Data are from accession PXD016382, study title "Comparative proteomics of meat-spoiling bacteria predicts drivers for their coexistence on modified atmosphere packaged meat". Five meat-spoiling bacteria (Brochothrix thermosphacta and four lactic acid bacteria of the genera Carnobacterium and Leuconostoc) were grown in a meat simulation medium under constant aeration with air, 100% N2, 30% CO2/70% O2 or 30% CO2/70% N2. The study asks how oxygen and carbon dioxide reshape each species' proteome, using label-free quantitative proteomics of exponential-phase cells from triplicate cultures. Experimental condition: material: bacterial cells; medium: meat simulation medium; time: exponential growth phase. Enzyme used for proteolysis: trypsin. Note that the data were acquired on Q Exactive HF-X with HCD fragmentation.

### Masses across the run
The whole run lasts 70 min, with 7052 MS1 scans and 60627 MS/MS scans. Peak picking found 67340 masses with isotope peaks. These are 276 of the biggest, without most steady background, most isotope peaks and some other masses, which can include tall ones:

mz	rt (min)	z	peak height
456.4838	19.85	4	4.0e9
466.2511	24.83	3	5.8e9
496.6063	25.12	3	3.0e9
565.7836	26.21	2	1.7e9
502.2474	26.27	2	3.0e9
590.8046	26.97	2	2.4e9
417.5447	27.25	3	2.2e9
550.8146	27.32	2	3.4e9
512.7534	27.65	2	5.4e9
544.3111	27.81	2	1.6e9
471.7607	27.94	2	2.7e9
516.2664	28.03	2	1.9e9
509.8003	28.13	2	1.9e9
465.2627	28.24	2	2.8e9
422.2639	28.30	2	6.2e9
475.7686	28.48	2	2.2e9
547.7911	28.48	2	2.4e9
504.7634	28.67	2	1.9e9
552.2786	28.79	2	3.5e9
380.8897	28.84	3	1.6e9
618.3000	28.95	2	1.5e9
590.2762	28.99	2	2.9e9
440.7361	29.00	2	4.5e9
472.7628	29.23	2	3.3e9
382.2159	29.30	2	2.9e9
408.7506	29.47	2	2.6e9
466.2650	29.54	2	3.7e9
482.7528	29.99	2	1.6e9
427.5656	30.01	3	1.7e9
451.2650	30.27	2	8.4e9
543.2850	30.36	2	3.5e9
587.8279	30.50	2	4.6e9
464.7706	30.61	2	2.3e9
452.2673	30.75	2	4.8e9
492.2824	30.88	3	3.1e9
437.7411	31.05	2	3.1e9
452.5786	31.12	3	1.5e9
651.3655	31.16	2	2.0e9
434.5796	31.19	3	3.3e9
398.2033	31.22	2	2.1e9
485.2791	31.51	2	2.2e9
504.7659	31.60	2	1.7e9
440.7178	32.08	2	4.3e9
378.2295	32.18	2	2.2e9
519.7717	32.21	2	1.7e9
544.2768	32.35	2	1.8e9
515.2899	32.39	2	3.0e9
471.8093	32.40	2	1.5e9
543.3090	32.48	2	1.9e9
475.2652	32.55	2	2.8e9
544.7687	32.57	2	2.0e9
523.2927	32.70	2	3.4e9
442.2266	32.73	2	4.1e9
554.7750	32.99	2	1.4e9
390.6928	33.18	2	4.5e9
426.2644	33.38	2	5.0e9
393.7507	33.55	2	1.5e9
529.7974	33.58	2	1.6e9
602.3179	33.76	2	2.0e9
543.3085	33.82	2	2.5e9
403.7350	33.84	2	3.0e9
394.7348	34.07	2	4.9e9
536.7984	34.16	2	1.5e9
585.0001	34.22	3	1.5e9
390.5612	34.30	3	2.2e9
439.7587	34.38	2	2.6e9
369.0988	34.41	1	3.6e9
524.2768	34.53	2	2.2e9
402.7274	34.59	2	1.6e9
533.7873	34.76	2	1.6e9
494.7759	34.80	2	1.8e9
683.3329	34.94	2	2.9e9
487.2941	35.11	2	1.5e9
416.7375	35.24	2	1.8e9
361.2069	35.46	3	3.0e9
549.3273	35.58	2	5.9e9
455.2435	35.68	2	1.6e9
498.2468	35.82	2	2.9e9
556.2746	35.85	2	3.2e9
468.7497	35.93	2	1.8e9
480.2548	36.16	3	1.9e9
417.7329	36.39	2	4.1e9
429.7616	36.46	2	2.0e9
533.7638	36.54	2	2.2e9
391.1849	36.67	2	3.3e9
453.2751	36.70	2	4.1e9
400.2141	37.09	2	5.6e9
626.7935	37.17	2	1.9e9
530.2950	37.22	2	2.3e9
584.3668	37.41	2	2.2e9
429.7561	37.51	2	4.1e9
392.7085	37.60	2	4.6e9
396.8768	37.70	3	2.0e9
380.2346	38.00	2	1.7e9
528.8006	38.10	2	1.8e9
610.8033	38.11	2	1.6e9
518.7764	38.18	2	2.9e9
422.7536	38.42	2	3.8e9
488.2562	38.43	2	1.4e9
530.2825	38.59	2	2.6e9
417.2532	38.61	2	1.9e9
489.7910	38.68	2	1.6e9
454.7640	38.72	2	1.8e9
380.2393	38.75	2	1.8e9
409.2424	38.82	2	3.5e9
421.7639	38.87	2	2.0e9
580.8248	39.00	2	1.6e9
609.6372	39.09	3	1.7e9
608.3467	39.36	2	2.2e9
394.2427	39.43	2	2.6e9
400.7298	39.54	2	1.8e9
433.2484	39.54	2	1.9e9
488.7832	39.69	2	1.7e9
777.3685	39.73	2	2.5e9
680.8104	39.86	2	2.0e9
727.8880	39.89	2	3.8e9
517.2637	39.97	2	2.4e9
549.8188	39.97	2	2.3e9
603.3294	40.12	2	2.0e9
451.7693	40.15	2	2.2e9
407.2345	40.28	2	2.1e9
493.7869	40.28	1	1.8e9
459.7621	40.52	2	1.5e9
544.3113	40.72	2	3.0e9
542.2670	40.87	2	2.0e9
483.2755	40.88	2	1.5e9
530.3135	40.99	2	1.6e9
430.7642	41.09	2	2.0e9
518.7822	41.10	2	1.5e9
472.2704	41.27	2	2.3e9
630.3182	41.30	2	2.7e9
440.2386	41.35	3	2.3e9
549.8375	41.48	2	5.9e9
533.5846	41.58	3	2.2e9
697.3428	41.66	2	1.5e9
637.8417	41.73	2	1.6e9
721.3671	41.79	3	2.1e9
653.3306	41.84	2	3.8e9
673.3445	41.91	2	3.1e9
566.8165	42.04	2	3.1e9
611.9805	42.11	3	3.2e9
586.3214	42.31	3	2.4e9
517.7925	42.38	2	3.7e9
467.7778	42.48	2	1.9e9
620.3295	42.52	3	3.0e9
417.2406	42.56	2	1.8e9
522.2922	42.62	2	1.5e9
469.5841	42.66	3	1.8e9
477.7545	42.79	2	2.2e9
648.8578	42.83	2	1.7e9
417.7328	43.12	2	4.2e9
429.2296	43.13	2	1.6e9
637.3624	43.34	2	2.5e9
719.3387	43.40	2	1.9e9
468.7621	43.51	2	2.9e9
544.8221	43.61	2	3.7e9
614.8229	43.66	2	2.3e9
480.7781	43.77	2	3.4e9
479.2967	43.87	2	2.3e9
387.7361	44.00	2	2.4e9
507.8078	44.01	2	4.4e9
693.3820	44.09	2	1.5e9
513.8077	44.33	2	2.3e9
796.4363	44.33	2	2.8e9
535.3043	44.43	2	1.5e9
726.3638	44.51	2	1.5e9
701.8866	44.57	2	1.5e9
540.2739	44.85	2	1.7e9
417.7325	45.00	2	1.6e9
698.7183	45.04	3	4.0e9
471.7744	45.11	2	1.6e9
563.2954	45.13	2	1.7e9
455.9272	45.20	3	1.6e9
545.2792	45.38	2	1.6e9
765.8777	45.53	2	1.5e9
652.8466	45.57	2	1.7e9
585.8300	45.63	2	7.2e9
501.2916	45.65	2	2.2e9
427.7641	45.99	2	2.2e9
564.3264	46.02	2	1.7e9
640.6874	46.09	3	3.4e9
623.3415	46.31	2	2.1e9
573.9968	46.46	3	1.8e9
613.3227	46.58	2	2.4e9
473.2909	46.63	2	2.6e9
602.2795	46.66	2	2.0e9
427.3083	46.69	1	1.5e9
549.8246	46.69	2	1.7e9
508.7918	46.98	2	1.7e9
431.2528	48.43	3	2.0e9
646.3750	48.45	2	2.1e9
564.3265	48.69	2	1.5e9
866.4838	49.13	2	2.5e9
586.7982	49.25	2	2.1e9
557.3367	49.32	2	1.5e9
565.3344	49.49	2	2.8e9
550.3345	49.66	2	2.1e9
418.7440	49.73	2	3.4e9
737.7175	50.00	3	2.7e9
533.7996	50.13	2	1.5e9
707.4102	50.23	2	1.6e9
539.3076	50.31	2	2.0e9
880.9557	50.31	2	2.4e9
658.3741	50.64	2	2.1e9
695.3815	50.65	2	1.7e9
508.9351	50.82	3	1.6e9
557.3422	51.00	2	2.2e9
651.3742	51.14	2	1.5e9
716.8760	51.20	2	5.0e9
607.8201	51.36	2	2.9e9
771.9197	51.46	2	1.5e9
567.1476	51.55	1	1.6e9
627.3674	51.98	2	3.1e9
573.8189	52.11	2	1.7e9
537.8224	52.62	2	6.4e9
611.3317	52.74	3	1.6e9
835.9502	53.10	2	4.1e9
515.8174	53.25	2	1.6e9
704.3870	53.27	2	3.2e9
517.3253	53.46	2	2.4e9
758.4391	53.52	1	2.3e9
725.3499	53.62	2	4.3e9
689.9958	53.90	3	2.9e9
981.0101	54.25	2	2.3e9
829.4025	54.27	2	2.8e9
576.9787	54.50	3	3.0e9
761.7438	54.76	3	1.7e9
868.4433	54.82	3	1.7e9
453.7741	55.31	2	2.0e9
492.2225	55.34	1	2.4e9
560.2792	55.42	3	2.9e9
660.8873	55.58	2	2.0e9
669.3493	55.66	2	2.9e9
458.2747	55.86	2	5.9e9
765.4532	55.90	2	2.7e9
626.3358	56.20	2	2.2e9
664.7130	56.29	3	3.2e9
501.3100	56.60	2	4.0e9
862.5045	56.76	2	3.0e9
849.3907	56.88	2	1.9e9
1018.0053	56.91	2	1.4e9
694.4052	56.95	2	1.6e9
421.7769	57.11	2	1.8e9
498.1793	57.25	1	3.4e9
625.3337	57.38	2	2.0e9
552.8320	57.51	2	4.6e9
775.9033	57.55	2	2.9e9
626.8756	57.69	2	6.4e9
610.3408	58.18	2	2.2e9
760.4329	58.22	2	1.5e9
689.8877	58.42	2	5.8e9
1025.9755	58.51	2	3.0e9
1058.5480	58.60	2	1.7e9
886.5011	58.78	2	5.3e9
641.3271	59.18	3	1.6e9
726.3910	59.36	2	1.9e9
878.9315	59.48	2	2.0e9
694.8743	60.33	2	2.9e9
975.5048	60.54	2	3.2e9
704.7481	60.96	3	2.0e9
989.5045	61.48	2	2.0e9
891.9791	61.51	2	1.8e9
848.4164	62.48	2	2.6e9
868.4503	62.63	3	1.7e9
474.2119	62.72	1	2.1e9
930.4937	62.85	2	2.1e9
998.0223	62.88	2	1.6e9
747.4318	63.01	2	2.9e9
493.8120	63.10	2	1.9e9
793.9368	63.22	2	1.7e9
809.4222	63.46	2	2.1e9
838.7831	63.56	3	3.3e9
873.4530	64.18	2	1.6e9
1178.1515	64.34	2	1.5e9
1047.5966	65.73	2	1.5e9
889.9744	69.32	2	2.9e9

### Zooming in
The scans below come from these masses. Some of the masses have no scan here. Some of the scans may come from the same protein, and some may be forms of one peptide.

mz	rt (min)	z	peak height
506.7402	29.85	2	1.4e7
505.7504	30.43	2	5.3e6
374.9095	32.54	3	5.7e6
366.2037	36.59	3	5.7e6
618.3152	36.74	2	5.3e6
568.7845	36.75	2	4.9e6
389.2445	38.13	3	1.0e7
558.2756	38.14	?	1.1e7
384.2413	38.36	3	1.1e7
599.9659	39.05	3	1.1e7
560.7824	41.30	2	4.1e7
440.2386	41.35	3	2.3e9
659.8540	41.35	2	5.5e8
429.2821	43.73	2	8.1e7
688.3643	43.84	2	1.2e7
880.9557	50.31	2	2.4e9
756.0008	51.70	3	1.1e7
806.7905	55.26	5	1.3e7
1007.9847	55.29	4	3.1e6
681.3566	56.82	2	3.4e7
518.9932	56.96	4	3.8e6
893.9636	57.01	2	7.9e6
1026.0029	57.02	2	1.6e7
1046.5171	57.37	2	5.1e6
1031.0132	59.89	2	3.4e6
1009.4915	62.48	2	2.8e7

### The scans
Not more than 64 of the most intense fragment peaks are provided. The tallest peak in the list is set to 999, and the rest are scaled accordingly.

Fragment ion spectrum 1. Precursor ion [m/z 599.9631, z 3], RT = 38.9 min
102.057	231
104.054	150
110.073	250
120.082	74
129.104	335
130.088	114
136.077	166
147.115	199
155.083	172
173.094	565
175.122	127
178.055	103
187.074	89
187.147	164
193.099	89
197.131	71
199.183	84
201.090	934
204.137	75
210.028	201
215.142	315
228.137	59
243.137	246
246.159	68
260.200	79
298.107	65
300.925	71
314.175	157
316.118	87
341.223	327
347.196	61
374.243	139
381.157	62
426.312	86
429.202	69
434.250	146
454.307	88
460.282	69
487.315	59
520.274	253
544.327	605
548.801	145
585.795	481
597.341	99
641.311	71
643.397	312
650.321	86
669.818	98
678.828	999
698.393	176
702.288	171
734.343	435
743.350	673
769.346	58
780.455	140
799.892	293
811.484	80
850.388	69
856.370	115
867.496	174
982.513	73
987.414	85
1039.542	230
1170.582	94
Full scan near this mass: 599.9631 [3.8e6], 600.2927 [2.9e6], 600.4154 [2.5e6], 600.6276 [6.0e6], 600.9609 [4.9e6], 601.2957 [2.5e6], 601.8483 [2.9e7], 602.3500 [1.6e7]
Hits:
1. GYTHQDPGMLTHLAEK (confident)
Fragment annotation: 147.115 -> y1+; 347.196 -> y3+; 460.282 -> y4+; 597.341 -> y5+; 698.393 -> y6+; 811.484 -> y7+; 548.801 -> y10++; 702.288 -> b6+; 856.370 -> b8+; 987.414 -> b9+; 129.104 -> y1-H2O+; 130.088 -> y1-NH3+; 982.513 -> y9-NH3+; 193.099 -> a2+; 102.057 -> immonium E; 104.054 -> immonium M; 110.073 -> immonium H; 136.077 -> immonium Y

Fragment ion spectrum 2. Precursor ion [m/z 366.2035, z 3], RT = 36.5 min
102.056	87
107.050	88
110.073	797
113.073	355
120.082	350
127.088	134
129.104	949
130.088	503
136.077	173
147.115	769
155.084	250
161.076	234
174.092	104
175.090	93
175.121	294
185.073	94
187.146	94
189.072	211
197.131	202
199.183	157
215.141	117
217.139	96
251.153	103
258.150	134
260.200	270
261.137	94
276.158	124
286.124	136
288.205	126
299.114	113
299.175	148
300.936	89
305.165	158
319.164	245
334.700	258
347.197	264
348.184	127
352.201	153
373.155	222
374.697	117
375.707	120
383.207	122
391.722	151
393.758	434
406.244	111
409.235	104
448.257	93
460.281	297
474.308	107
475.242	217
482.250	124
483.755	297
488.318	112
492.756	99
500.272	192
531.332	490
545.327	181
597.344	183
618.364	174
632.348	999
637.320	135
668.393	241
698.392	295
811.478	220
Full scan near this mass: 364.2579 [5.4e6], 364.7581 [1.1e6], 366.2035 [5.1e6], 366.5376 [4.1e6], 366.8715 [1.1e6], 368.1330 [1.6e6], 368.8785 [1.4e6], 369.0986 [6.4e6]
Compared with scan 1, this peptide measures about 701.28 Da lighter. Shared peaks include scan 1's y1+, y3+, y4+, y5+, y6+ and y7+.
Hits:
1. PGMLTHLAEK (confident)
Fragment annotation: 147.115 -> y1+; 276.158 -> y2+; 347.197 -> y3+; 460.281 -> y4+; 597.344 -> y5+; 299.175 -> y5++; 698.392 -> y6+; 811.478 -> y7+; 406.244 -> y7++; 500.272 -> y9++; 155.084 -> b2+; 286.124 -> b3+; 637.320 -> b6+; 319.164 -> b6++; 375.707 -> b7++; 129.104 -> y1-H2O+; 130.088 -> y1-NH3+; 258.150 -> y2-H2O+; 482.250 -> b5-H2O+; 127.088 -> a2+; 352.201 -> internal LTH; 102.056 -> immonium E; 110.073 -> immonium H

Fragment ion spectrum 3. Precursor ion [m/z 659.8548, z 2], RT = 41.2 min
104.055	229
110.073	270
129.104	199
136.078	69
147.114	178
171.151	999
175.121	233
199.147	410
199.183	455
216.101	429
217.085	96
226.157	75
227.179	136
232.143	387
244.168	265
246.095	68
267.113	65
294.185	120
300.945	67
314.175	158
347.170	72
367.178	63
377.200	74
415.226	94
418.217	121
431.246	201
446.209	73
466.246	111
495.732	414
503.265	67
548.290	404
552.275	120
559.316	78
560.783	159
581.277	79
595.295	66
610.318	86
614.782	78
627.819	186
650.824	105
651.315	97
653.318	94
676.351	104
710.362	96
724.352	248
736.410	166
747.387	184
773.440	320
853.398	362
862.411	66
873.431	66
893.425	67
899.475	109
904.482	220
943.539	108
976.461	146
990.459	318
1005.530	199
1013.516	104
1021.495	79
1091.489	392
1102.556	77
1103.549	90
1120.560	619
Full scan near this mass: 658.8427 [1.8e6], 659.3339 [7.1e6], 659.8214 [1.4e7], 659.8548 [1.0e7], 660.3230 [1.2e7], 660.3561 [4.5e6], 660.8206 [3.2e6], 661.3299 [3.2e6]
Hits:
1. VVDTMITQHFK (confident)
Fragment annotation: 147.114 -> y1+; 294.185 -> y2+; 431.246 -> y3+; 773.440 -> y6+; 904.482 -> y7+; 1005.530 -> y8+; 503.265 -> y8++; 1120.560 -> y9+; 560.783 -> y9++; 610.318 -> y10++; 199.147 -> b2+; 314.175 -> b3+; 415.226 -> b4+; 129.104 -> y1-H2O+; 1102.556 -> y9-H2O+; 552.275 -> y9-NH3++; 171.151 -> a2+; 367.178 -> internal TQH; 104.055 -> immonium M; 110.073 -> immonium H
Probable co-eluting peptide: TNIHEAFEAMR (2+), giving 175.121 -> y1+; 216.101 -> b2+; 377.200 -> y3+; 466.246 -> b4+; 595.295 -> b5+; 653.318 -> y5+; 724.352 -> y6+; 853.398 -> y7+; 990.459 -> y8+; 1103.549 -> y9+

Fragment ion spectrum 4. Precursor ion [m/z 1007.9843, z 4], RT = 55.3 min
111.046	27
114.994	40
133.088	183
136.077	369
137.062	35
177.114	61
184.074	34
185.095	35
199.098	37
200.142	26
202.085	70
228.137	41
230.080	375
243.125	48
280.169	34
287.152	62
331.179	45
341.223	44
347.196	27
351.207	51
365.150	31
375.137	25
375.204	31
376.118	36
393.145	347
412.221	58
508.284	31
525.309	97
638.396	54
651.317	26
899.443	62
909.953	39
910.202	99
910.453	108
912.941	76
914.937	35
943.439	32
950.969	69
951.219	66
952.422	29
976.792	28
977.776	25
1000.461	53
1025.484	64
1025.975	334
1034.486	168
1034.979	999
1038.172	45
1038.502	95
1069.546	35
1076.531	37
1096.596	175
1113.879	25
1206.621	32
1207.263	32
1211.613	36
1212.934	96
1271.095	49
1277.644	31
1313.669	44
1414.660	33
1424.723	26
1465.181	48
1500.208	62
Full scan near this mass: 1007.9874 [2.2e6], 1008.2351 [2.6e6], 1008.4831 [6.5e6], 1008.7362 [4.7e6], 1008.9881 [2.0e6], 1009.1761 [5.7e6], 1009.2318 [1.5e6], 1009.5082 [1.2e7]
Hits:
1. NDYPSLNLIATSTAFQQDHN[Deamidated]GYTHQDPGMLTHLAEK (likely)
Fragment annotation: 347.196 -> y3+; 1096.596 -> y10+; 1211.613 -> y11+; 899.443 -> y16++; 1025.484 -> y18++; 976.792 -> y26+++; 1500.208 -> y27++; 1000.461 -> y27+++; 1038.172 -> y28+++; 1113.879 -> y30+++; 1212.934 -> y33+++; 909.953 -> y33++++; 230.080 -> b2+; 393.145 -> b3+; 375.137 -> b3-H2O+; 376.118 -> b3-NH3+; 202.085 -> a2+; 365.150 -> a3+; 341.223 -> internal LNL; 525.309 -> internal PSLNL; 638.396 -> internal PSLNLI; 136.077 -> immonium Y; 910.202 -> y33++++ 13C; 910.453 -> y33++++ 13C2; 1038.502 -> y28+++ 13C

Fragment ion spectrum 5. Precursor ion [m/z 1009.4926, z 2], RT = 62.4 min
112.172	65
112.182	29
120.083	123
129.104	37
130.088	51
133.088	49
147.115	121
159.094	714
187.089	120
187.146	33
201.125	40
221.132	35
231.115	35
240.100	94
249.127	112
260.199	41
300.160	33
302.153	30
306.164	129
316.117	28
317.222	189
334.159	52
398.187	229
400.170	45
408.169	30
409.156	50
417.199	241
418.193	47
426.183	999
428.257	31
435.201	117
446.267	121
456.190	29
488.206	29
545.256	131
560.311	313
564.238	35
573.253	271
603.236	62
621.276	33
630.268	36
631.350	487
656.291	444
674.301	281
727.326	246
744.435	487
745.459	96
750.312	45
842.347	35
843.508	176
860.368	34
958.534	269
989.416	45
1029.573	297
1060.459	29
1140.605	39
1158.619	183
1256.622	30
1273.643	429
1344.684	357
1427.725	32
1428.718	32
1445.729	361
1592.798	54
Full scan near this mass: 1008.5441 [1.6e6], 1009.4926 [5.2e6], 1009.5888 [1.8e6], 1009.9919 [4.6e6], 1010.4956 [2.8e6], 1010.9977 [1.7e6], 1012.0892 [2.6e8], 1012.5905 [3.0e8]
Hits:
1. [Gln->pyro-Glu]-QQWFTADEADVLANEGLK (confident)
Fragment annotation: 147.115 -> y1+; 260.199 -> y2+; 317.222 -> y3+; 446.267 -> y4+; 560.311 -> y5+; 631.350 -> y6+; 744.435 -> y7+; 843.508 -> y8+; 958.534 -> y9+; 1029.573 -> y10+; 1158.619 -> y11+; 1273.643 -> y12+; 1344.684 -> y13+; 1445.729 -> y14+; 1592.798 -> y15+; 240.100 -> b2+; 426.183 -> b3+; 573.253 -> b4+; 674.301 -> b5+; 860.368 -> b7+; 989.416 -> b8+; 1060.459 -> b9+; 129.104 -> y1-H2O+; 130.088 -> y1-NH3+; 428.257 -> y4-H2O+; 1140.605 -> y11-H2O+; 1256.622 -> y12-NH3+; 1427.725 -> y14-H2O+; 408.169 -> b3-H2O+; 409.156 -> b3-NH3+; 656.291 -> b5-H2O+; 727.326 -> b6-H2O+; 398.187 -> a3+; 545.256 -> a4+; 221.132 -> internal FT-CO; 231.115 -> internal FT-H2O; 249.127 -> internal FT; 300.160 -> internal EGL; 306.164 -> internal WF-CO; 316.117 -> internal ADE; 334.159 -> internal WF; 120.083 -> immonium F; 159.094 -> immonium W; 1428.718 -> y14-H2O+ 13C

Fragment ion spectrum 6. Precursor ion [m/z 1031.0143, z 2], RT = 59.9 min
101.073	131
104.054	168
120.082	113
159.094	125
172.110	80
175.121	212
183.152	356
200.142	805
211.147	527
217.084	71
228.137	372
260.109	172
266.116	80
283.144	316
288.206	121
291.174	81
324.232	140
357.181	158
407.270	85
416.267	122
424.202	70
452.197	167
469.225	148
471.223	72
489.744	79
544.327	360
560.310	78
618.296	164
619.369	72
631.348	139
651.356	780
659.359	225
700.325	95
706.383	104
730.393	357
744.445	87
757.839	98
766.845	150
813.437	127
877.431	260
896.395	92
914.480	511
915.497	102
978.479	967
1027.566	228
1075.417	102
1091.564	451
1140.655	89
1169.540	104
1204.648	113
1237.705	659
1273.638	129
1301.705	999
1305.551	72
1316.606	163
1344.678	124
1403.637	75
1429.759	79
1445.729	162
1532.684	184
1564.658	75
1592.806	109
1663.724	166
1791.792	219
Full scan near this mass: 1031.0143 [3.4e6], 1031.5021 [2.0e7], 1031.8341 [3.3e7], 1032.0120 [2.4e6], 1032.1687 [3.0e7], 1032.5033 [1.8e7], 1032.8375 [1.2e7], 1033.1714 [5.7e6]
Hits:
1. [Delta:H(2)C(2)]-QQWFTADEADVLANEGLK (possible)
Fragment annotation: 560.310 -> y5+; 631.348 -> y6+; 1273.638 -> y12+; 1344.678 -> y13+; 1445.729 -> y14+; 1592.806 -> y15+; 283.144 -> b2+; 469.225 -> b3+; 266.116 -> b2-NH3+; 452.197 -> b3-NH3+; 101.073 -> immonium Q; 120.082 -> immonium F; 159.094 -> immonium W

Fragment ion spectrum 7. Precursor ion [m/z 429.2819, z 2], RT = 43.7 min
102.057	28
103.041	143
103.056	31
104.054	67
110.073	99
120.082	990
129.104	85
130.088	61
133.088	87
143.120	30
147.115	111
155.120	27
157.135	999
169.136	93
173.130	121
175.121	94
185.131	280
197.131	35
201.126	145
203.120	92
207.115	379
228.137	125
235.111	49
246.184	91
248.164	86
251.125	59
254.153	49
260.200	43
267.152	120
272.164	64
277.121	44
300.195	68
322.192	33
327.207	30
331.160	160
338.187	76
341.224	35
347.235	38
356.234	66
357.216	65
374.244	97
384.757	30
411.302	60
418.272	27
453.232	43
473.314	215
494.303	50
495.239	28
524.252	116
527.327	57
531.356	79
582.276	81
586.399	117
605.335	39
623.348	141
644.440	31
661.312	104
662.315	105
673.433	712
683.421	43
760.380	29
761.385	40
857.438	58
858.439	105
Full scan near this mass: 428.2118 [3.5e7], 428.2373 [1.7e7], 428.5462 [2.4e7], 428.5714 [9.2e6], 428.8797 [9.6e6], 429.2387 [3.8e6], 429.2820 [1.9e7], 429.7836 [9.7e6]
Hits:
1. VNLIIASK (likely)
Fragment annotation: 147.115 -> y1+; 418.272 -> y4+; 531.356 -> y5+; 644.440 -> y6+; 327.207 -> b3+; 129.104 -> y1-H2O+; 130.088 -> y1-NH3+; 201.126 -> y4-NH3++

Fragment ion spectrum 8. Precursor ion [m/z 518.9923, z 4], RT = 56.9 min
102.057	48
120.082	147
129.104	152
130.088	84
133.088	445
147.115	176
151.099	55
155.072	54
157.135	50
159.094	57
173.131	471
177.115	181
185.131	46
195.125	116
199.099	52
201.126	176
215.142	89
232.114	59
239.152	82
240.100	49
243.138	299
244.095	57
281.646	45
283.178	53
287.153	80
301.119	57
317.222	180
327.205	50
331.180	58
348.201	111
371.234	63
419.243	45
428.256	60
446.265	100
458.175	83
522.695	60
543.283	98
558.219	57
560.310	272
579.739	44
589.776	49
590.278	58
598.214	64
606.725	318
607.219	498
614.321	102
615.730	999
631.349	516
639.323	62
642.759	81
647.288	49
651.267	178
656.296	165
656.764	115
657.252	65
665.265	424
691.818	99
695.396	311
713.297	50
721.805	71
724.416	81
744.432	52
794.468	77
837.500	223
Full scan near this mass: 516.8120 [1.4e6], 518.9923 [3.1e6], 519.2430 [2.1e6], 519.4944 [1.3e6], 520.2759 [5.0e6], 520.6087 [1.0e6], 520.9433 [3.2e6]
Compared with scan 5, the neutral mass is about 54.97 Da heavier. The peaks in common include that scan's y1+, y3+, y4+, y5+, y6+ and y7+.
Hits:
1. QQWFTADEADVLANEGLK with a calcium ion in place of two protons (+37.947 Da) (unlocalised) (probable)
Fragment annotation: 147.115 -> y1+; 317.222 -> y3+; 446.265 -> y4+; 560.310 -> y5+; 631.349 -> y6+; 744.432 -> y7+; 656.296 -> y12++; 691.818 -> y13++; 590.278 -> b4+; 129.104 -> y1-H2O+; 130.088 -> y1-NH3+; 428.256 -> y4-H2O+; 543.283 -> y5-NH3+; 614.321 -> y6-NH3+; 647.288 -> y12-H2O++; 240.100 -> b2-NH3+; 301.119 -> internal NEG; 102.057 -> immonium E; 120.082 -> immonium F; 159.094 -> immonium W

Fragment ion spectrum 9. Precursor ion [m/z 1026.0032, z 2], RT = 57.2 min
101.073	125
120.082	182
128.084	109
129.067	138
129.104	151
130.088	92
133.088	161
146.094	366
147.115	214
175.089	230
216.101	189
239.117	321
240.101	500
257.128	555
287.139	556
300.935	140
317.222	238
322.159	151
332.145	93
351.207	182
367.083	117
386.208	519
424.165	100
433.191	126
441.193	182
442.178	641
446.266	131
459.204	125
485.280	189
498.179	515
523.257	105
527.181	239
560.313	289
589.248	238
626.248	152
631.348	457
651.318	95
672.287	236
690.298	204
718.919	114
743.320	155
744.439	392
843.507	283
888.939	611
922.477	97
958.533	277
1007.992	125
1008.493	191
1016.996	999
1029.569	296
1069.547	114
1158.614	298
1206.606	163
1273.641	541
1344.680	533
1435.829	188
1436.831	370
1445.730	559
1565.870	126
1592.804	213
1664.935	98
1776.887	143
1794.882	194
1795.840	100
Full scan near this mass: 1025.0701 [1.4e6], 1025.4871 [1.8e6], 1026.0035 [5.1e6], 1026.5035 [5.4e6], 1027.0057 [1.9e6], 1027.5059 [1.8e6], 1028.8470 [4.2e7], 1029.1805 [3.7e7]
Against scan 8, this peptide measures about 21.95 Da lighter. Recurring here: scan 8's y1+, y3+, y4+, y5+, y6+ and y7+.
Hits:
1. QQW[Oxidation]FTADEADVLANEGLK (probable)
Fragment annotation: 147.115 -> y1+; 317.222 -> y3+; 446.266 -> y4+; 560.313 -> y5+; 631.348 -> y6+; 744.439 -> y7+; 843.507 -> y8+; 958.533 -> y9+; 1029.569 -> y10+; 1158.614 -> y11+; 1273.641 -> y12+; 1344.680 -> y13+; 1445.730 -> y14+; 1592.804 -> y15+; 1794.882 -> y16+; 257.128 -> b2+; 459.204 -> b3+; 129.104 -> y1-H2O+; 130.088 -> y1-NH3+; 888.939 -> y16-H2O++; 239.117 -> b2-H2O+; 240.101 -> b2-NH3+; 441.193 -> b3-H2O+; 442.178 -> b3-NH3+; 589.248 -> b4-NH3+; 690.298 -> b5-NH3+; 101.073 -> a1+; 1016.996 -> precursor-H2O++; 120.082 -> immonium F

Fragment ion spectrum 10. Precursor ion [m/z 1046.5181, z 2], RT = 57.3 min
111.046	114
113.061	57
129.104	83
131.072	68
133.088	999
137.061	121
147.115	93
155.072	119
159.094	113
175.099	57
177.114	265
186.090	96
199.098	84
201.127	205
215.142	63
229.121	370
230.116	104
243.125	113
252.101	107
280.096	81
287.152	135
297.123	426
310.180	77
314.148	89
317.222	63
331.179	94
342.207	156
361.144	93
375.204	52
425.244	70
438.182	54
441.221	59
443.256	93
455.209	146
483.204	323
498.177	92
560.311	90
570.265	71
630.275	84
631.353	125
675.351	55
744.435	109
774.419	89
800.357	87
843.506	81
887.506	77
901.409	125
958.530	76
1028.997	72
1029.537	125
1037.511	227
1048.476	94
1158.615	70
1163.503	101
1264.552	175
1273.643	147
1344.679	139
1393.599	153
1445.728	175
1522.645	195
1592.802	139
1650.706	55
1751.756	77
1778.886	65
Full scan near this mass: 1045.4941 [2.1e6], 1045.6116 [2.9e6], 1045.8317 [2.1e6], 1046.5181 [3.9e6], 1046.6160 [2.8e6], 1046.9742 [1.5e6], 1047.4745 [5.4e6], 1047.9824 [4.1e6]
Against scan 8, this peptide measures about 19.08 Da heavier. Shared peaks include scan 8's y1+, y3+, y5+, y6+ and y7+.
Hits:
1. [Carbamidomethyl]-QQWFTADEADVLANEGLK (likely)
Fragment annotation: 147.115 -> y1+; 317.222 -> y3+; 560.311 -> y5+; 631.353 -> y6+; 744.435 -> y7+; 843.506 -> y8+; 958.530 -> y9+; 1158.615 -> y11+; 1273.643 -> y12+; 1344.679 -> y13+; 1445.728 -> y14+; 1592.802 -> y15+; 1778.886 -> y16+; 186.090 -> b1+; 314.148 -> b2+; 129.104 -> y1-H2O+; 297.123 -> b2-NH3+; 483.204 -> b3-NH3+; 630.275 -> b4-NH3+; 1037.511 -> precursor-H2O++; 159.094 -> immonium W

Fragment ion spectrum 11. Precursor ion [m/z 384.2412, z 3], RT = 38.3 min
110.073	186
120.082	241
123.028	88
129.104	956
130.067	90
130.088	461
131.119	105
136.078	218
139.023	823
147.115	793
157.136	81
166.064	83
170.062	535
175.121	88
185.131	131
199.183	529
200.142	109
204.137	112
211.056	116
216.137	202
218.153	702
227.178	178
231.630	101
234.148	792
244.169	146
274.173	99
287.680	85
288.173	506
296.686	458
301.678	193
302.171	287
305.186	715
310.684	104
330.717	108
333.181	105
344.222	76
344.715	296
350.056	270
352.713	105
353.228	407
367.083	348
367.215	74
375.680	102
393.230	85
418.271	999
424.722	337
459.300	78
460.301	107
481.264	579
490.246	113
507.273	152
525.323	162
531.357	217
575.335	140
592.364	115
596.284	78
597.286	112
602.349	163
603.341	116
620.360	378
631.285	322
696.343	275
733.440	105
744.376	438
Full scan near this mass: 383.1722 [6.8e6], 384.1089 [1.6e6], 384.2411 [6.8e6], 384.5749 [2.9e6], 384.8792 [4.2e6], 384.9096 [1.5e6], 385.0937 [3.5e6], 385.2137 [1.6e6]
Hits:
1. [Formyl]-HKVNLIIASK (likely)
2. HK[Formyl]VNLIIASK (unlikely)
Fragment annotation (top candidate): 147.115 -> y1+; 234.148 -> y2+; 305.186 -> y3+; 418.271 -> y4+; 531.357 -> y5+; 166.064 -> b1+; 393.230 -> b3+; 507.273 -> b4+; 620.360 -> b5+; 310.684 -> b5++; 733.440 -> b6+; 129.104 -> y1-H2O+; 130.088 -> y1-NH3+; 216.137 -> y2-H2O+; 490.246 -> b4-NH3+; 602.349 -> b5-H2O+; 301.678 -> b5-H2O++; 302.171 -> b5-NH3++; 592.364 -> a5+; 110.073 -> immonium H

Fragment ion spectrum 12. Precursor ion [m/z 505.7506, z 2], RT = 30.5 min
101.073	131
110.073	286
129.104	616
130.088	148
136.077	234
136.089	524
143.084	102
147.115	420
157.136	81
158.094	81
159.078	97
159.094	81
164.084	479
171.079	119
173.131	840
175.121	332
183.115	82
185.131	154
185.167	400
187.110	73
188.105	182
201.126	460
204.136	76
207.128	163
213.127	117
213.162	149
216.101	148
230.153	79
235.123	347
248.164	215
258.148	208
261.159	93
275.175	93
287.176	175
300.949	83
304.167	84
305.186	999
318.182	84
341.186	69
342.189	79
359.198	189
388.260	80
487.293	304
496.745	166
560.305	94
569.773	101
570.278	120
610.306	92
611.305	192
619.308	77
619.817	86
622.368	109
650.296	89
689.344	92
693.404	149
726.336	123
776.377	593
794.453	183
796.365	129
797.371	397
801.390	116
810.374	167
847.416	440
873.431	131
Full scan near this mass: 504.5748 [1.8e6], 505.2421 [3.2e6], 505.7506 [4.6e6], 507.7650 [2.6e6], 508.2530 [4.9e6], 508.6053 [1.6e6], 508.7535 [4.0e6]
Hits:
1. [Delta:H(2)C(2)]-HASEQAWR (likely)
Fragment annotation: 175.121 -> y1+; 560.305 -> y4+; 689.344 -> y5+; 776.377 -> y6+; 847.416 -> y7+; 164.084 -> b1+; 235.123 -> b2+; 650.296 -> b6+; 158.094 -> y1-NH3+; 136.089 -> a1+; 207.128 -> a2+; 496.745 -> precursor-H2O++; 101.073 -> immonium Q; 110.073 -> immonium H; 159.094 -> immonium W

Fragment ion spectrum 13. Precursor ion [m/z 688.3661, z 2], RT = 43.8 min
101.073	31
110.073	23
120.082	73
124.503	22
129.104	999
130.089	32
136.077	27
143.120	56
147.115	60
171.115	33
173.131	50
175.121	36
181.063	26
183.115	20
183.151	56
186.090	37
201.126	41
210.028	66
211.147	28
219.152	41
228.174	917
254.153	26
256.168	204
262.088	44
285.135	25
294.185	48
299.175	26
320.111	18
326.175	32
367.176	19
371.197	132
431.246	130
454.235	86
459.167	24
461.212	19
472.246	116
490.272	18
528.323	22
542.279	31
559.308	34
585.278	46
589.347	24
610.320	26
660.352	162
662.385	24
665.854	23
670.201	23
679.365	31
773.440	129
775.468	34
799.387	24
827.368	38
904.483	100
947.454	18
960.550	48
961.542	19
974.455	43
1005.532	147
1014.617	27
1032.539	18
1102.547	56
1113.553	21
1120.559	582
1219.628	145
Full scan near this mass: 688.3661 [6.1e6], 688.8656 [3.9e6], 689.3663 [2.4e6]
Relative to scan 3, this peptide measures about 57.02 Da heavier. Recurring here: that scan's y1+, y2+, y3+, y6+, y7+, y8+, y9+ and y10++. Shifted by that mass: scan 3's b2+ to 256.168, b3+ to 371.197, b4+ to 472.246.
Hits:
1. [Carbamidomethyl]-VVDTMITQHFK (probable)
Fragment annotation: 147.115 -> y1+; 294.185 -> y2+; 431.246 -> y3+; 559.308 -> y4+; 660.352 -> y5+; 773.440 -> y6+; 904.483 -> y7+; 1005.532 -> y8+; 1120.559 -> y9+; 1219.628 -> y10+; 610.320 -> y10++; 256.168 -> b2+; 371.197 -> b3+; 472.246 -> b4+; 130.089 -> y1-NH3+; 542.279 -> y4-NH3+; 1102.547 -> y9-H2O+; 454.235 -> b4-H2O+; 585.278 -> b5-H2O+; 129.104 -> a1+; 228.174 -> a2+; 679.365 -> precursor-H2O++; 367.176 -> internal TQH; 461.212 -> internal DTMI; 101.073 -> immonium Q; 110.073 -> immonium H; 120.082 -> immonium F

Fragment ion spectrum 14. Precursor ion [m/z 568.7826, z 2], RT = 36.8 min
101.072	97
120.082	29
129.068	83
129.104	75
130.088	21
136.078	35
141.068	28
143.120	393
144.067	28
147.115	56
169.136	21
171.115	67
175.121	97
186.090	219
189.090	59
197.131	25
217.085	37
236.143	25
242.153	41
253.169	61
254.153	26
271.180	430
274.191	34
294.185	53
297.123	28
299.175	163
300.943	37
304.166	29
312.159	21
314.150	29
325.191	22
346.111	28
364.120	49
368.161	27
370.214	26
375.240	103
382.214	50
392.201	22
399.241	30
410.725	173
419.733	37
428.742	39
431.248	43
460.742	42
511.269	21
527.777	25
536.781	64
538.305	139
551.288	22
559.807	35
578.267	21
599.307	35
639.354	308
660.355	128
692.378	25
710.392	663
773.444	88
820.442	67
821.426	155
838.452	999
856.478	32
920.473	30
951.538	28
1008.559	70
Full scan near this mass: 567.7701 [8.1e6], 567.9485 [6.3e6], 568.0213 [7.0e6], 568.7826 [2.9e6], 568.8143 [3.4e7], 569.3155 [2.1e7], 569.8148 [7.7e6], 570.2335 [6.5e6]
Compared with scan 3, this peptide measures about 182.14 Da lighter. Recurring here: that scan's y1+, y2+, y3+ and y6+.
Hits:
1. DTM[Oxidation]ITQHFK (probable)
Fragment annotation: 147.115 -> y1+; 294.185 -> y2+; 431.248 -> y3+; 660.355 -> y5+; 773.444 -> y6+; 920.473 -> y7+; 460.742 -> y7++; 511.269 -> y8++; 217.085 -> b2+; 364.120 -> b3+; 578.267 -> b5+; 129.104 -> y1-H2O+; 130.088 -> y1-NH3+; 856.478 -> y7-CH4SO+; 428.742 -> y7-CH4SO++; 346.111 -> b3-H2O+; 189.090 -> a2+; 536.781 -> precursor-CH4SO++; 101.072 -> immonium Q; 120.082 -> immonium F

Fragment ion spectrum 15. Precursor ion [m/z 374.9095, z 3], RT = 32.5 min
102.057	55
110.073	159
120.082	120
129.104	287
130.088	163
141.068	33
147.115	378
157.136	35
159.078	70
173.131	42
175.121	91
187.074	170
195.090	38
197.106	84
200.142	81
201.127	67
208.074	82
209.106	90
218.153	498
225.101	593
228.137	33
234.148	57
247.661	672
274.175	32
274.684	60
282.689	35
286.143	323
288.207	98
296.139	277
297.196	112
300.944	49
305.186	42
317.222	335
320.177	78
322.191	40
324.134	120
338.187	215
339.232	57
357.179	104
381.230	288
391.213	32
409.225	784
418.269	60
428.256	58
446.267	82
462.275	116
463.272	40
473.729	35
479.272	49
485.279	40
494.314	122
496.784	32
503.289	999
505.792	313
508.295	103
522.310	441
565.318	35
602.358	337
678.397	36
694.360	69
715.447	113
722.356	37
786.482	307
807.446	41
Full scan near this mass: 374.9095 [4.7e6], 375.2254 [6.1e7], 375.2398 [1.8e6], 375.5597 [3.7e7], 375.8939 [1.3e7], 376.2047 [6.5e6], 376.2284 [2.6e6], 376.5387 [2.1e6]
Hits:
1. HKVNLIIASK (probable)
Fragment annotation: 147.115 -> y1+; 234.148 -> y2+; 305.186 -> y3+; 418.269 -> y4+; 479.272 -> b4+; 129.104 -> y1-H2O+; 130.088 -> y1-NH3+; 201.127 -> y4-NH3++; 110.073 -> immonium H
Probable co-eluting peptide: ISHAIVGEVAK (3+), giving 218.153 -> y2+; 317.222 -> y3+; 338.187 -> b3+; 409.225 -> b4+; 446.267 -> y4+; 503.289 -> y5+; 522.310 -> b5+; 602.358 -> y6+; 678.397 -> b7+; 715.447 -> y7+; 786.482 -> y8+; 807.446 -> b8+

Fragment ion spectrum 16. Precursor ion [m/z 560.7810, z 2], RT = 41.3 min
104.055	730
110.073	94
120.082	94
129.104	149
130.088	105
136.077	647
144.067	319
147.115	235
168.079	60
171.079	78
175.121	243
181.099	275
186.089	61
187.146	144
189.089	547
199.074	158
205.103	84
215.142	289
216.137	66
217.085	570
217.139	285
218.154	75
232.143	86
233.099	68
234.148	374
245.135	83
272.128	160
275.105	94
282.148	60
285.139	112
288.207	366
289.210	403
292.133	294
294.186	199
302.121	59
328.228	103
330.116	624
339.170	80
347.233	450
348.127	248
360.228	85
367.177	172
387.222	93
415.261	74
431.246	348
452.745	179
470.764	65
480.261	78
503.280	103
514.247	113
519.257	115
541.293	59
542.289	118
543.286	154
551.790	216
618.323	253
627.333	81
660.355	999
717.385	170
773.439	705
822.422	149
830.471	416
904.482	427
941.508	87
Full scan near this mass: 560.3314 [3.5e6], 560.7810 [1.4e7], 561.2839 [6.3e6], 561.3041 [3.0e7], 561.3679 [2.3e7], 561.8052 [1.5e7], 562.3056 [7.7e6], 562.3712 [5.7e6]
Relative to scan 14, this peptide measures about 16.00 Da lighter. Recurring here: that scan's b2+, y1+, y2+, y3+, y5+ and y6+. Moved by the same mass, divided by the ion's charge: scan 14's b3+ to 348.127, y7+ to 904.482, y7++ to 452.745.
Hits:
1. DTMITQHFK (confident)
Fragment annotation: 147.115 -> y1+; 294.186 -> y2+; 431.246 -> y3+; 660.355 -> y5+; 773.439 -> y6+; 387.222 -> y6++; 904.482 -> y7+; 452.745 -> y7++; 217.085 -> b2+; 348.127 -> b3+; 129.104 -> y1-H2O+; 130.088 -> y1-NH3+; 541.293 -> y4-H2O+; 199.074 -> b2-H2O+; 330.116 -> b3-H2O+; 189.089 -> a2+; 187.146 -> internal IT-CO; 205.103 -> internal TM-CO; 215.142 -> internal IT; 217.139 -> internal MI-CO; 233.099 -> internal TM; 245.135 -> internal MI; 285.139 -> internal HF; 367.177 -> internal TQH; 480.261 -> internal ITQH; 514.247 -> internal TQHF; 104.055 -> immonium M; 110.073 -> immonium H; 120.082 -> immonium F

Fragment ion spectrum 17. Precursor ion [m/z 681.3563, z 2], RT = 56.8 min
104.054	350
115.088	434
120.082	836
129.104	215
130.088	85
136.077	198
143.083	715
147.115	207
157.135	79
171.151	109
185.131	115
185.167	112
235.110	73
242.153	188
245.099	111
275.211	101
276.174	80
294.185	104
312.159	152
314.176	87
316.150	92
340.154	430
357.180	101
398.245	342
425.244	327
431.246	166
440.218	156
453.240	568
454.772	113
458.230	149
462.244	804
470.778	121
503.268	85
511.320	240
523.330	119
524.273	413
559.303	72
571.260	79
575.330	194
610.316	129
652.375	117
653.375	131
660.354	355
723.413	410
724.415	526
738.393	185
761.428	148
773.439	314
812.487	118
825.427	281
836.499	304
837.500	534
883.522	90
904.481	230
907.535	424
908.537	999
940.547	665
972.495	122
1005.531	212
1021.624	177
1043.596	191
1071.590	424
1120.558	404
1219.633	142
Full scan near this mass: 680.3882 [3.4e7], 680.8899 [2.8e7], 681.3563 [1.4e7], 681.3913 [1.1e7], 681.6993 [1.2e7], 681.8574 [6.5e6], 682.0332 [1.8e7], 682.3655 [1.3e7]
Compared with scan 3, this peptide measures about 43.00 Da heavier. Recurring here: scan 3's y2+, y3+, y6+, y7+, y8+, y8++, y9+ and y10++. Moved by the same mass: scan 3's b2+ to 242.153, b3+ to 357.180, b4+ to 458.230.
Hits:
1. [Carbamyl]-VVDTMITQHFK (probable)
Fragment annotation: 147.115 -> y1+; 294.185 -> y2+; 431.246 -> y3+; 559.303 -> y4+; 660.354 -> y5+; 773.439 -> y6+; 904.481 -> y7+; 1005.531 -> y8+; 503.268 -> y8++; 1120.558 -> y9+; 1219.633 -> y10+; 610.316 -> y10++; 143.083 -> b1+; 242.153 -> b2+; 357.180 -> b3+; 458.230 -> b4+; 129.104 -> y1-H2O+; 130.088 -> y1-NH3+; 276.174 -> y2-H2O+; 440.218 -> b4-H2O+; 571.260 -> b5-H2O+; 115.088 -> a1+; 104.054 -> immonium M; 120.082 -> immonium F

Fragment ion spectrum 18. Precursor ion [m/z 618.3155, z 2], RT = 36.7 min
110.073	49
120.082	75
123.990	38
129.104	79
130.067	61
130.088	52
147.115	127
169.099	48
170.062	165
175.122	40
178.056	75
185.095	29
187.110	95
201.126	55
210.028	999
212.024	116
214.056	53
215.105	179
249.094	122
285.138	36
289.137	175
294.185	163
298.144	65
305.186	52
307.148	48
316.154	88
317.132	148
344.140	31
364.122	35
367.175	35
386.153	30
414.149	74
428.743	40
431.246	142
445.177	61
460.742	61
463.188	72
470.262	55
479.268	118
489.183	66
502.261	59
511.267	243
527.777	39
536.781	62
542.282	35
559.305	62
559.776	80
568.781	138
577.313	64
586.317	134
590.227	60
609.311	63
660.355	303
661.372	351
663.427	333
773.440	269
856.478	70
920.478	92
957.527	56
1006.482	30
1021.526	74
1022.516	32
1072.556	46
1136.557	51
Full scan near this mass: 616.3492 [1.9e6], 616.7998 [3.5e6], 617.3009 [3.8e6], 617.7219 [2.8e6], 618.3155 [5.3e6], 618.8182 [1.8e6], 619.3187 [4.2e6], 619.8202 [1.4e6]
Against scan 14, this peptide measures about 99.07 Da heavier. The two peak together, so the shorter may have broken off the longer in the ion source. Shared peaks include scan 14's y1+, y2+, y3+, y5+, y6+, y7+, y7++ and y8++. Moved by the same mass: scan 14's b2+ to 316.154 (b3+ here), b3+ to 463.188 (b4+ here).
Hits:
1. VDTM[Oxidation]ITQHFK (confident)
Fragment annotation: 147.115 -> y1+; 294.185 -> y2+; 431.246 -> y3+; 559.305 -> y4+; 660.355 -> y5+; 773.440 -> y6+; 920.478 -> y7+; 460.742 -> y7++; 1021.526 -> y8+; 511.267 -> y8++; 1136.557 -> y9+; 568.781 -> y9++; 215.105 -> b2+; 316.154 -> b3+; 463.188 -> b4+; 129.104 -> y1-H2O+; 130.088 -> y1-NH3+; 542.282 -> y4-NH3+; 856.478 -> y7-CH4SO+; 428.743 -> y7-CH4SO++; 957.527 -> y8-CH4SO+; 479.268 -> y8-CH4SO++; 502.261 -> y8-H2O++; 1072.556 -> y9-CH4SO+; 536.781 -> y9-CH4SO++; 559.776 -> y9-H2O++; 298.144 -> b3-H2O+; 445.177 -> b4-H2O+; 187.110 -> a2+; 586.317 -> precursor-CH4SO++; 609.311 -> precursor-H2O++; 364.122 -> internal DTM[Oxidation]; 367.175 -> internal TQH; 110.073 -> immonium H; 120.082 -> immonium F

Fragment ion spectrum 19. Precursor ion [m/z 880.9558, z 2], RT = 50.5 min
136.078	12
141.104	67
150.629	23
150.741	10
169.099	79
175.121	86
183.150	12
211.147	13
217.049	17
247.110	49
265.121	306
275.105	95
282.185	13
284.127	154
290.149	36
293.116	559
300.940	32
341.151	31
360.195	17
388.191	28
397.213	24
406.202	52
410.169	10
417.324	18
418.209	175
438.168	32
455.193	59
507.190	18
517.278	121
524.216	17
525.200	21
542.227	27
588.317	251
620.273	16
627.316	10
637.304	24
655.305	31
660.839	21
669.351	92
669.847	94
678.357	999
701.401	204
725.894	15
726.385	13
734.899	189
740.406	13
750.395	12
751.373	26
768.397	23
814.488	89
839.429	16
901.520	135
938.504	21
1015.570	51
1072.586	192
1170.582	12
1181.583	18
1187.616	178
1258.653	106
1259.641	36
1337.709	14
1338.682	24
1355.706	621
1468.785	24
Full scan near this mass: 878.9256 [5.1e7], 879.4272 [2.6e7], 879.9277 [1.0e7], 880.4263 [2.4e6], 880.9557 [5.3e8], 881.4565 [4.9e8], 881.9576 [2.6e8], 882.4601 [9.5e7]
Hits:
1. EYLPADGNSLLAVQDR (confident)
Fragment annotation: 175.121 -> y1+; 290.149 -> y2+; 418.209 -> y3+; 517.278 -> y4+; 588.317 -> y5+; 701.401 -> y6+; 814.488 -> y7+; 901.520 -> y8+; 1015.570 -> y9+; 1072.586 -> y10+; 1187.616 -> y11+; 1258.653 -> y12+; 1355.706 -> y13+; 678.357 -> y13++; 1468.785 -> y14+; 734.899 -> y14++; 293.116 -> b2+; 406.202 -> b3+; 1170.582 -> y11-NH3+; 1338.682 -> y13-NH3+; 669.351 -> y13-H2O++; 669.847 -> y13-NH3++; 725.894 -> y14-H2O++; 726.385 -> y14-NH3++; 275.105 -> b2-H2O+; 388.191 -> b3-H2O+; 265.121 -> a2+; 141.104 -> internal PA-CO; 169.099 -> internal PA; 183.150 -> internal LP-CO; 211.147 -> internal LP; 282.185 -> internal LPA; 284.127 -> internal PAD; 341.151 -> internal PADG; 397.213 -> internal LPAD; 455.193 -> internal PADGN; 542.227 -> internal PADGNS; 136.078 -> immonium Y

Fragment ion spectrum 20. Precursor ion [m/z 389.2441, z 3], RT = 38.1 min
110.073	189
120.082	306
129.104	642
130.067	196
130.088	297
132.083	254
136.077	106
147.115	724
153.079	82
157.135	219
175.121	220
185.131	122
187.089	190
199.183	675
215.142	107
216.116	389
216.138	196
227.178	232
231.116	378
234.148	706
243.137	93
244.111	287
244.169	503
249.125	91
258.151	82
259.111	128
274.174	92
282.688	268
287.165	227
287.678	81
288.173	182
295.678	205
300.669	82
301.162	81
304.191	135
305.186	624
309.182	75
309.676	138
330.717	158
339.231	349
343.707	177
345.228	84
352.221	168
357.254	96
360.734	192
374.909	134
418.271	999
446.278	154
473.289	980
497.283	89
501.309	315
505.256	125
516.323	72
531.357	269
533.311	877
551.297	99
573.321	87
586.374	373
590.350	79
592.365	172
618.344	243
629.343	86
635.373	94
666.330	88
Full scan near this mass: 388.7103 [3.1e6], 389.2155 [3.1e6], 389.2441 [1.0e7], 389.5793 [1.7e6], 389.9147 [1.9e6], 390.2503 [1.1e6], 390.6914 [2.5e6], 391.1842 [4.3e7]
Hits:
1. [Carbamyl]-HKVNLIIASK (possible)
Fragment annotation: 147.115 -> y1+; 234.148 -> y2+; 305.186 -> y3+; 418.271 -> y4+; 531.357 -> y5+; 635.373 -> b5+; 129.104 -> y1-H2O+; 130.088 -> y1-NH3+; 216.138 -> y2-H2O+; 505.256 -> b4-NH3+; 618.344 -> b5-NH3+; 309.182 -> b5-H2O++; 309.676 -> b5-NH3++; 501.309 -> b9-H2O++; 153.079 -> a1+; 110.073 -> immonium H

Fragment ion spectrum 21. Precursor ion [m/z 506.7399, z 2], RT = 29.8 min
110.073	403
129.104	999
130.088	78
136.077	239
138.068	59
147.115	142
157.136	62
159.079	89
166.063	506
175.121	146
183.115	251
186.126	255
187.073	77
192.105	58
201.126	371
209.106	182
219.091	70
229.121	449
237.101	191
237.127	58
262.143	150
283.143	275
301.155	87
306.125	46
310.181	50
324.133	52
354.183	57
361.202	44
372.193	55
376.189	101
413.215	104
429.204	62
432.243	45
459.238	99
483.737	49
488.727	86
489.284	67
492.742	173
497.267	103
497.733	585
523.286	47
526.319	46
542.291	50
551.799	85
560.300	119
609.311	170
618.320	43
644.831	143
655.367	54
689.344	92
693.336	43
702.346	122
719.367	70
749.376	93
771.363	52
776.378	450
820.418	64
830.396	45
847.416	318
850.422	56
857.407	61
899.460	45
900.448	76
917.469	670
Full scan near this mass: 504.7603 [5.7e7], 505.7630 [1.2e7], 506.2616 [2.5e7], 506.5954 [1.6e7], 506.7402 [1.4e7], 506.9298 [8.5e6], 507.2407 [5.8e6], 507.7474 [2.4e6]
Hits:
1. [Formyl]-HASEQAWR (probable)
Fragment annotation: 175.121 -> y1+; 361.202 -> y2+; 432.243 -> y3+; 560.300 -> y4+; 689.344 -> y5+; 776.378 -> y6+; 847.416 -> y7+; 166.063 -> b1+; 237.101 -> b2+; 324.133 -> b3+; 542.291 -> y4-H2O+; 830.396 -> y7-NH3+; 219.091 -> b2-H2O+; 306.125 -> b3-H2O+; 138.068 -> a1+; 209.106 -> a2+; 497.733 -> precursor-H2O++; 110.073 -> immonium H

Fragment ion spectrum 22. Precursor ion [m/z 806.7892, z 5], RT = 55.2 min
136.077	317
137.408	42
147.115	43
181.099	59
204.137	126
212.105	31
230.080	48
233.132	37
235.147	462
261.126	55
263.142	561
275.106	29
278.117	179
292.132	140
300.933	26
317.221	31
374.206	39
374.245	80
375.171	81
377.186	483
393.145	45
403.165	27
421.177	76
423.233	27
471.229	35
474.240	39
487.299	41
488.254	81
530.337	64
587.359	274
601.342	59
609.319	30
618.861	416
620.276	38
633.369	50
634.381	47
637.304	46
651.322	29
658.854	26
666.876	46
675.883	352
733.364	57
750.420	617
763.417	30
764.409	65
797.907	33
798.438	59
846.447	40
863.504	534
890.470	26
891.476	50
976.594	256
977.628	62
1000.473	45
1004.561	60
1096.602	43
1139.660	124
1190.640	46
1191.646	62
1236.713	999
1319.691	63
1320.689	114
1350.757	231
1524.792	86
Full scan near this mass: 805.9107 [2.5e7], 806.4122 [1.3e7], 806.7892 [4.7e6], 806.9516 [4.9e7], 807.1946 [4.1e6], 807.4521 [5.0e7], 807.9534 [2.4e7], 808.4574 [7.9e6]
Hits: no confident match

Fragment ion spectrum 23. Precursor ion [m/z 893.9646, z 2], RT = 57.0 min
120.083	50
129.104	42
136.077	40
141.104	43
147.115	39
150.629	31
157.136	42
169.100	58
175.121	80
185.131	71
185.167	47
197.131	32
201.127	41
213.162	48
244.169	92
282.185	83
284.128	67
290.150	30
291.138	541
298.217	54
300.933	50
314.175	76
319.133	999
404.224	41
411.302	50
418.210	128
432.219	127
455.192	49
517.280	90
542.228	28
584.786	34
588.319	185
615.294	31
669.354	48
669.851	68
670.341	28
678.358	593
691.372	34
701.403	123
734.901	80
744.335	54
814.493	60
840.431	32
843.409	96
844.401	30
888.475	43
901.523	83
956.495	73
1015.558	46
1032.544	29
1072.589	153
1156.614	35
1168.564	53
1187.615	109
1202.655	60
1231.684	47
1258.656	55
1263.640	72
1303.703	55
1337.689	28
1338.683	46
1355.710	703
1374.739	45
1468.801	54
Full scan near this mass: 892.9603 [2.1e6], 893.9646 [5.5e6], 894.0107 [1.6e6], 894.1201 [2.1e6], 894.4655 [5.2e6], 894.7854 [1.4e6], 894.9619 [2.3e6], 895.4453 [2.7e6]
Relative to scan 19, the neutral mass is about 26.02 Da heavier. The peaks in common include scan 19's y9+, y10+, y11+, y12+, y13+, y13++, y14+ and y14++. Moved by the same mass: that scan's b2+ to 319.133, b3+ to 432.219.
Hits:
1. [Delta:H(2)C(2)]-EYLPADGNSLLAVQDR (probable)
Fragment annotation: 175.121 -> y1+; 290.150 -> y2+; 418.210 -> y3+; 517.280 -> y4+; 588.319 -> y5+; 701.403 -> y6+; 814.493 -> y7+; 901.523 -> y8+; 1015.558 -> y9+; 1072.589 -> y10+; 1187.615 -> y11+; 1258.656 -> y12+; 1355.710 -> y13+; 678.358 -> y13++; 1468.801 -> y14+; 734.901 -> y14++; 319.133 -> b2+; 432.219 -> b3+; 1337.689 -> y13-H2O+; 1338.683 -> y13-NH3+; 669.354 -> y13-H2O++; 669.851 -> y13-NH3++; 291.138 -> a2+; 404.224 -> a3+; 141.104 -> internal PA-CO; 157.136 -> internal LA-CO; 169.100 -> internal PA; 185.131 -> internal LA; 201.127 -> internal SL; 282.185 -> internal LPA; 284.128 -> internal PAD; 298.217 -> internal LLA; 455.192 -> internal PADGN; 542.228 -> internal PADGNS; 136.077 -> immonium Y

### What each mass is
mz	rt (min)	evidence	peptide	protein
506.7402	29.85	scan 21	[Formyl]-HASEQAWR	Phosphoketolase family protein (A0AB35G1H8)
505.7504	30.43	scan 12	[Delta:H(2)C(2)]-HASEQAWR (uncertain)	Phosphoketolase family protein (A0AB35G1H8), if the peptide is right
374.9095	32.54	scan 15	HKVNLIIASK	Phosphoketolase family protein (A0AB35G1H8)
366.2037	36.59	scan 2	PGMLTHLAEK	Phosphoketolase family protein (A0AB35G1H8)
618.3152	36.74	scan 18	VDTM[Oxidation]ITQHFK	Phosphoketolase family protein (A0AB35G1H8)
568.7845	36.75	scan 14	DTM[Oxidation]ITQHFK	Phosphoketolase family protein (A0AB35G1H8)
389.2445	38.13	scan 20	[Carbamyl]-HKVNLIIASK (only a guess)	Phosphoketolase family protein (A0AB35G1H8), if the peptide is right
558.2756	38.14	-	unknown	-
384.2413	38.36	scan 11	[Formyl]-HKVNLIIASK (site uncertain)	Phosphoketolase family protein (A0AB35G1H8)
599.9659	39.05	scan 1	GYTHQDPGMLTHLAEK	Phosphoketolase family protein (A0AB35G1H8)
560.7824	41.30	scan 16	DTMITQHFK	Phosphoketolase family protein (A0AB35G1H8)
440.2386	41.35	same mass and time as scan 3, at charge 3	VVDTMITQHFK	Phosphoketolase family protein (A0AB35G1H8)
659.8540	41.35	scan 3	VVDTMITQHFK	Phosphoketolase family protein (A0AB35G1H8)
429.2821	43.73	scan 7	VNLIIASK (uncertain)	Phosphoketolase family protein (A0AB35G1H8), if the peptide is right
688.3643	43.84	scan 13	[Carbamidomethyl]-VVDTMITQHFK	Phosphoketolase family protein (A0AB35G1H8)
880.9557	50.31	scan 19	EYLPADGNSLLAVQDR	Phosphoketolase family protein (A0AB35G1H8)
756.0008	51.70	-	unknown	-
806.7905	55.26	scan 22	unknown	-
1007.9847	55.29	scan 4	NDYPSLNLIATSTAFQQDHN[Deamidated]GYTHQDPGMLTHLAEK (uncertain)	Phosphoketolase family protein (A0AB35G1H8), if the peptide is right
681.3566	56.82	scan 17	[Carbamyl]-VVDTMITQHFK	Phosphoketolase family protein (A0AB35G1H8)
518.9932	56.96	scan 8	QQWFTADEADVLANEGLK with a calcium ion in place of two protons (+37.947 Da) (unlocalised)	Phosphoketolase family protein (A0AB35G1H8)
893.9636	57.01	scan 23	[Delta:H(2)C(2)]-EYLPADGNSLLAVQDR	Phosphoketolase family protein (A0AB35G1H8)
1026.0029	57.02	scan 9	QQW[Oxidation]FTADEADVLANEGLK	Phosphoketolase family protein (A0AB35G1H8)
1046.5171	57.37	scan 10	[Carbamidomethyl]-QQWFTADEADVLANEGLK (uncertain)	Phosphoketolase family protein (A0AB35G1H8), if the peptide is right
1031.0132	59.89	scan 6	[Delta:H(2)C(2)]-QQWFTADEADVLANEGLK (only a guess)	Phosphoketolase family protein (A0AB35G1H8), if the peptide is right
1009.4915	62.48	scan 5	[Gln->pyro-Glu]-QQWFTADEADVLANEGLK	Phosphoketolase family protein (A0AB35G1H8)

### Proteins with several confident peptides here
- Scans 1, 2, 3, 5, 8, 9, 11, 13, 14, 15, 16, 17, 18, 19, 21 and 23: 9 peptides of Phosphoketolase family protein (KII88_08430, A0AB35G1H8). These scans cover residues 510-520, 524-531, 552-567, 574-589, 595-604 and 608-625 of its 817 residues. Scans 4, 6, 7, 10, 12 and 20 may belong here too.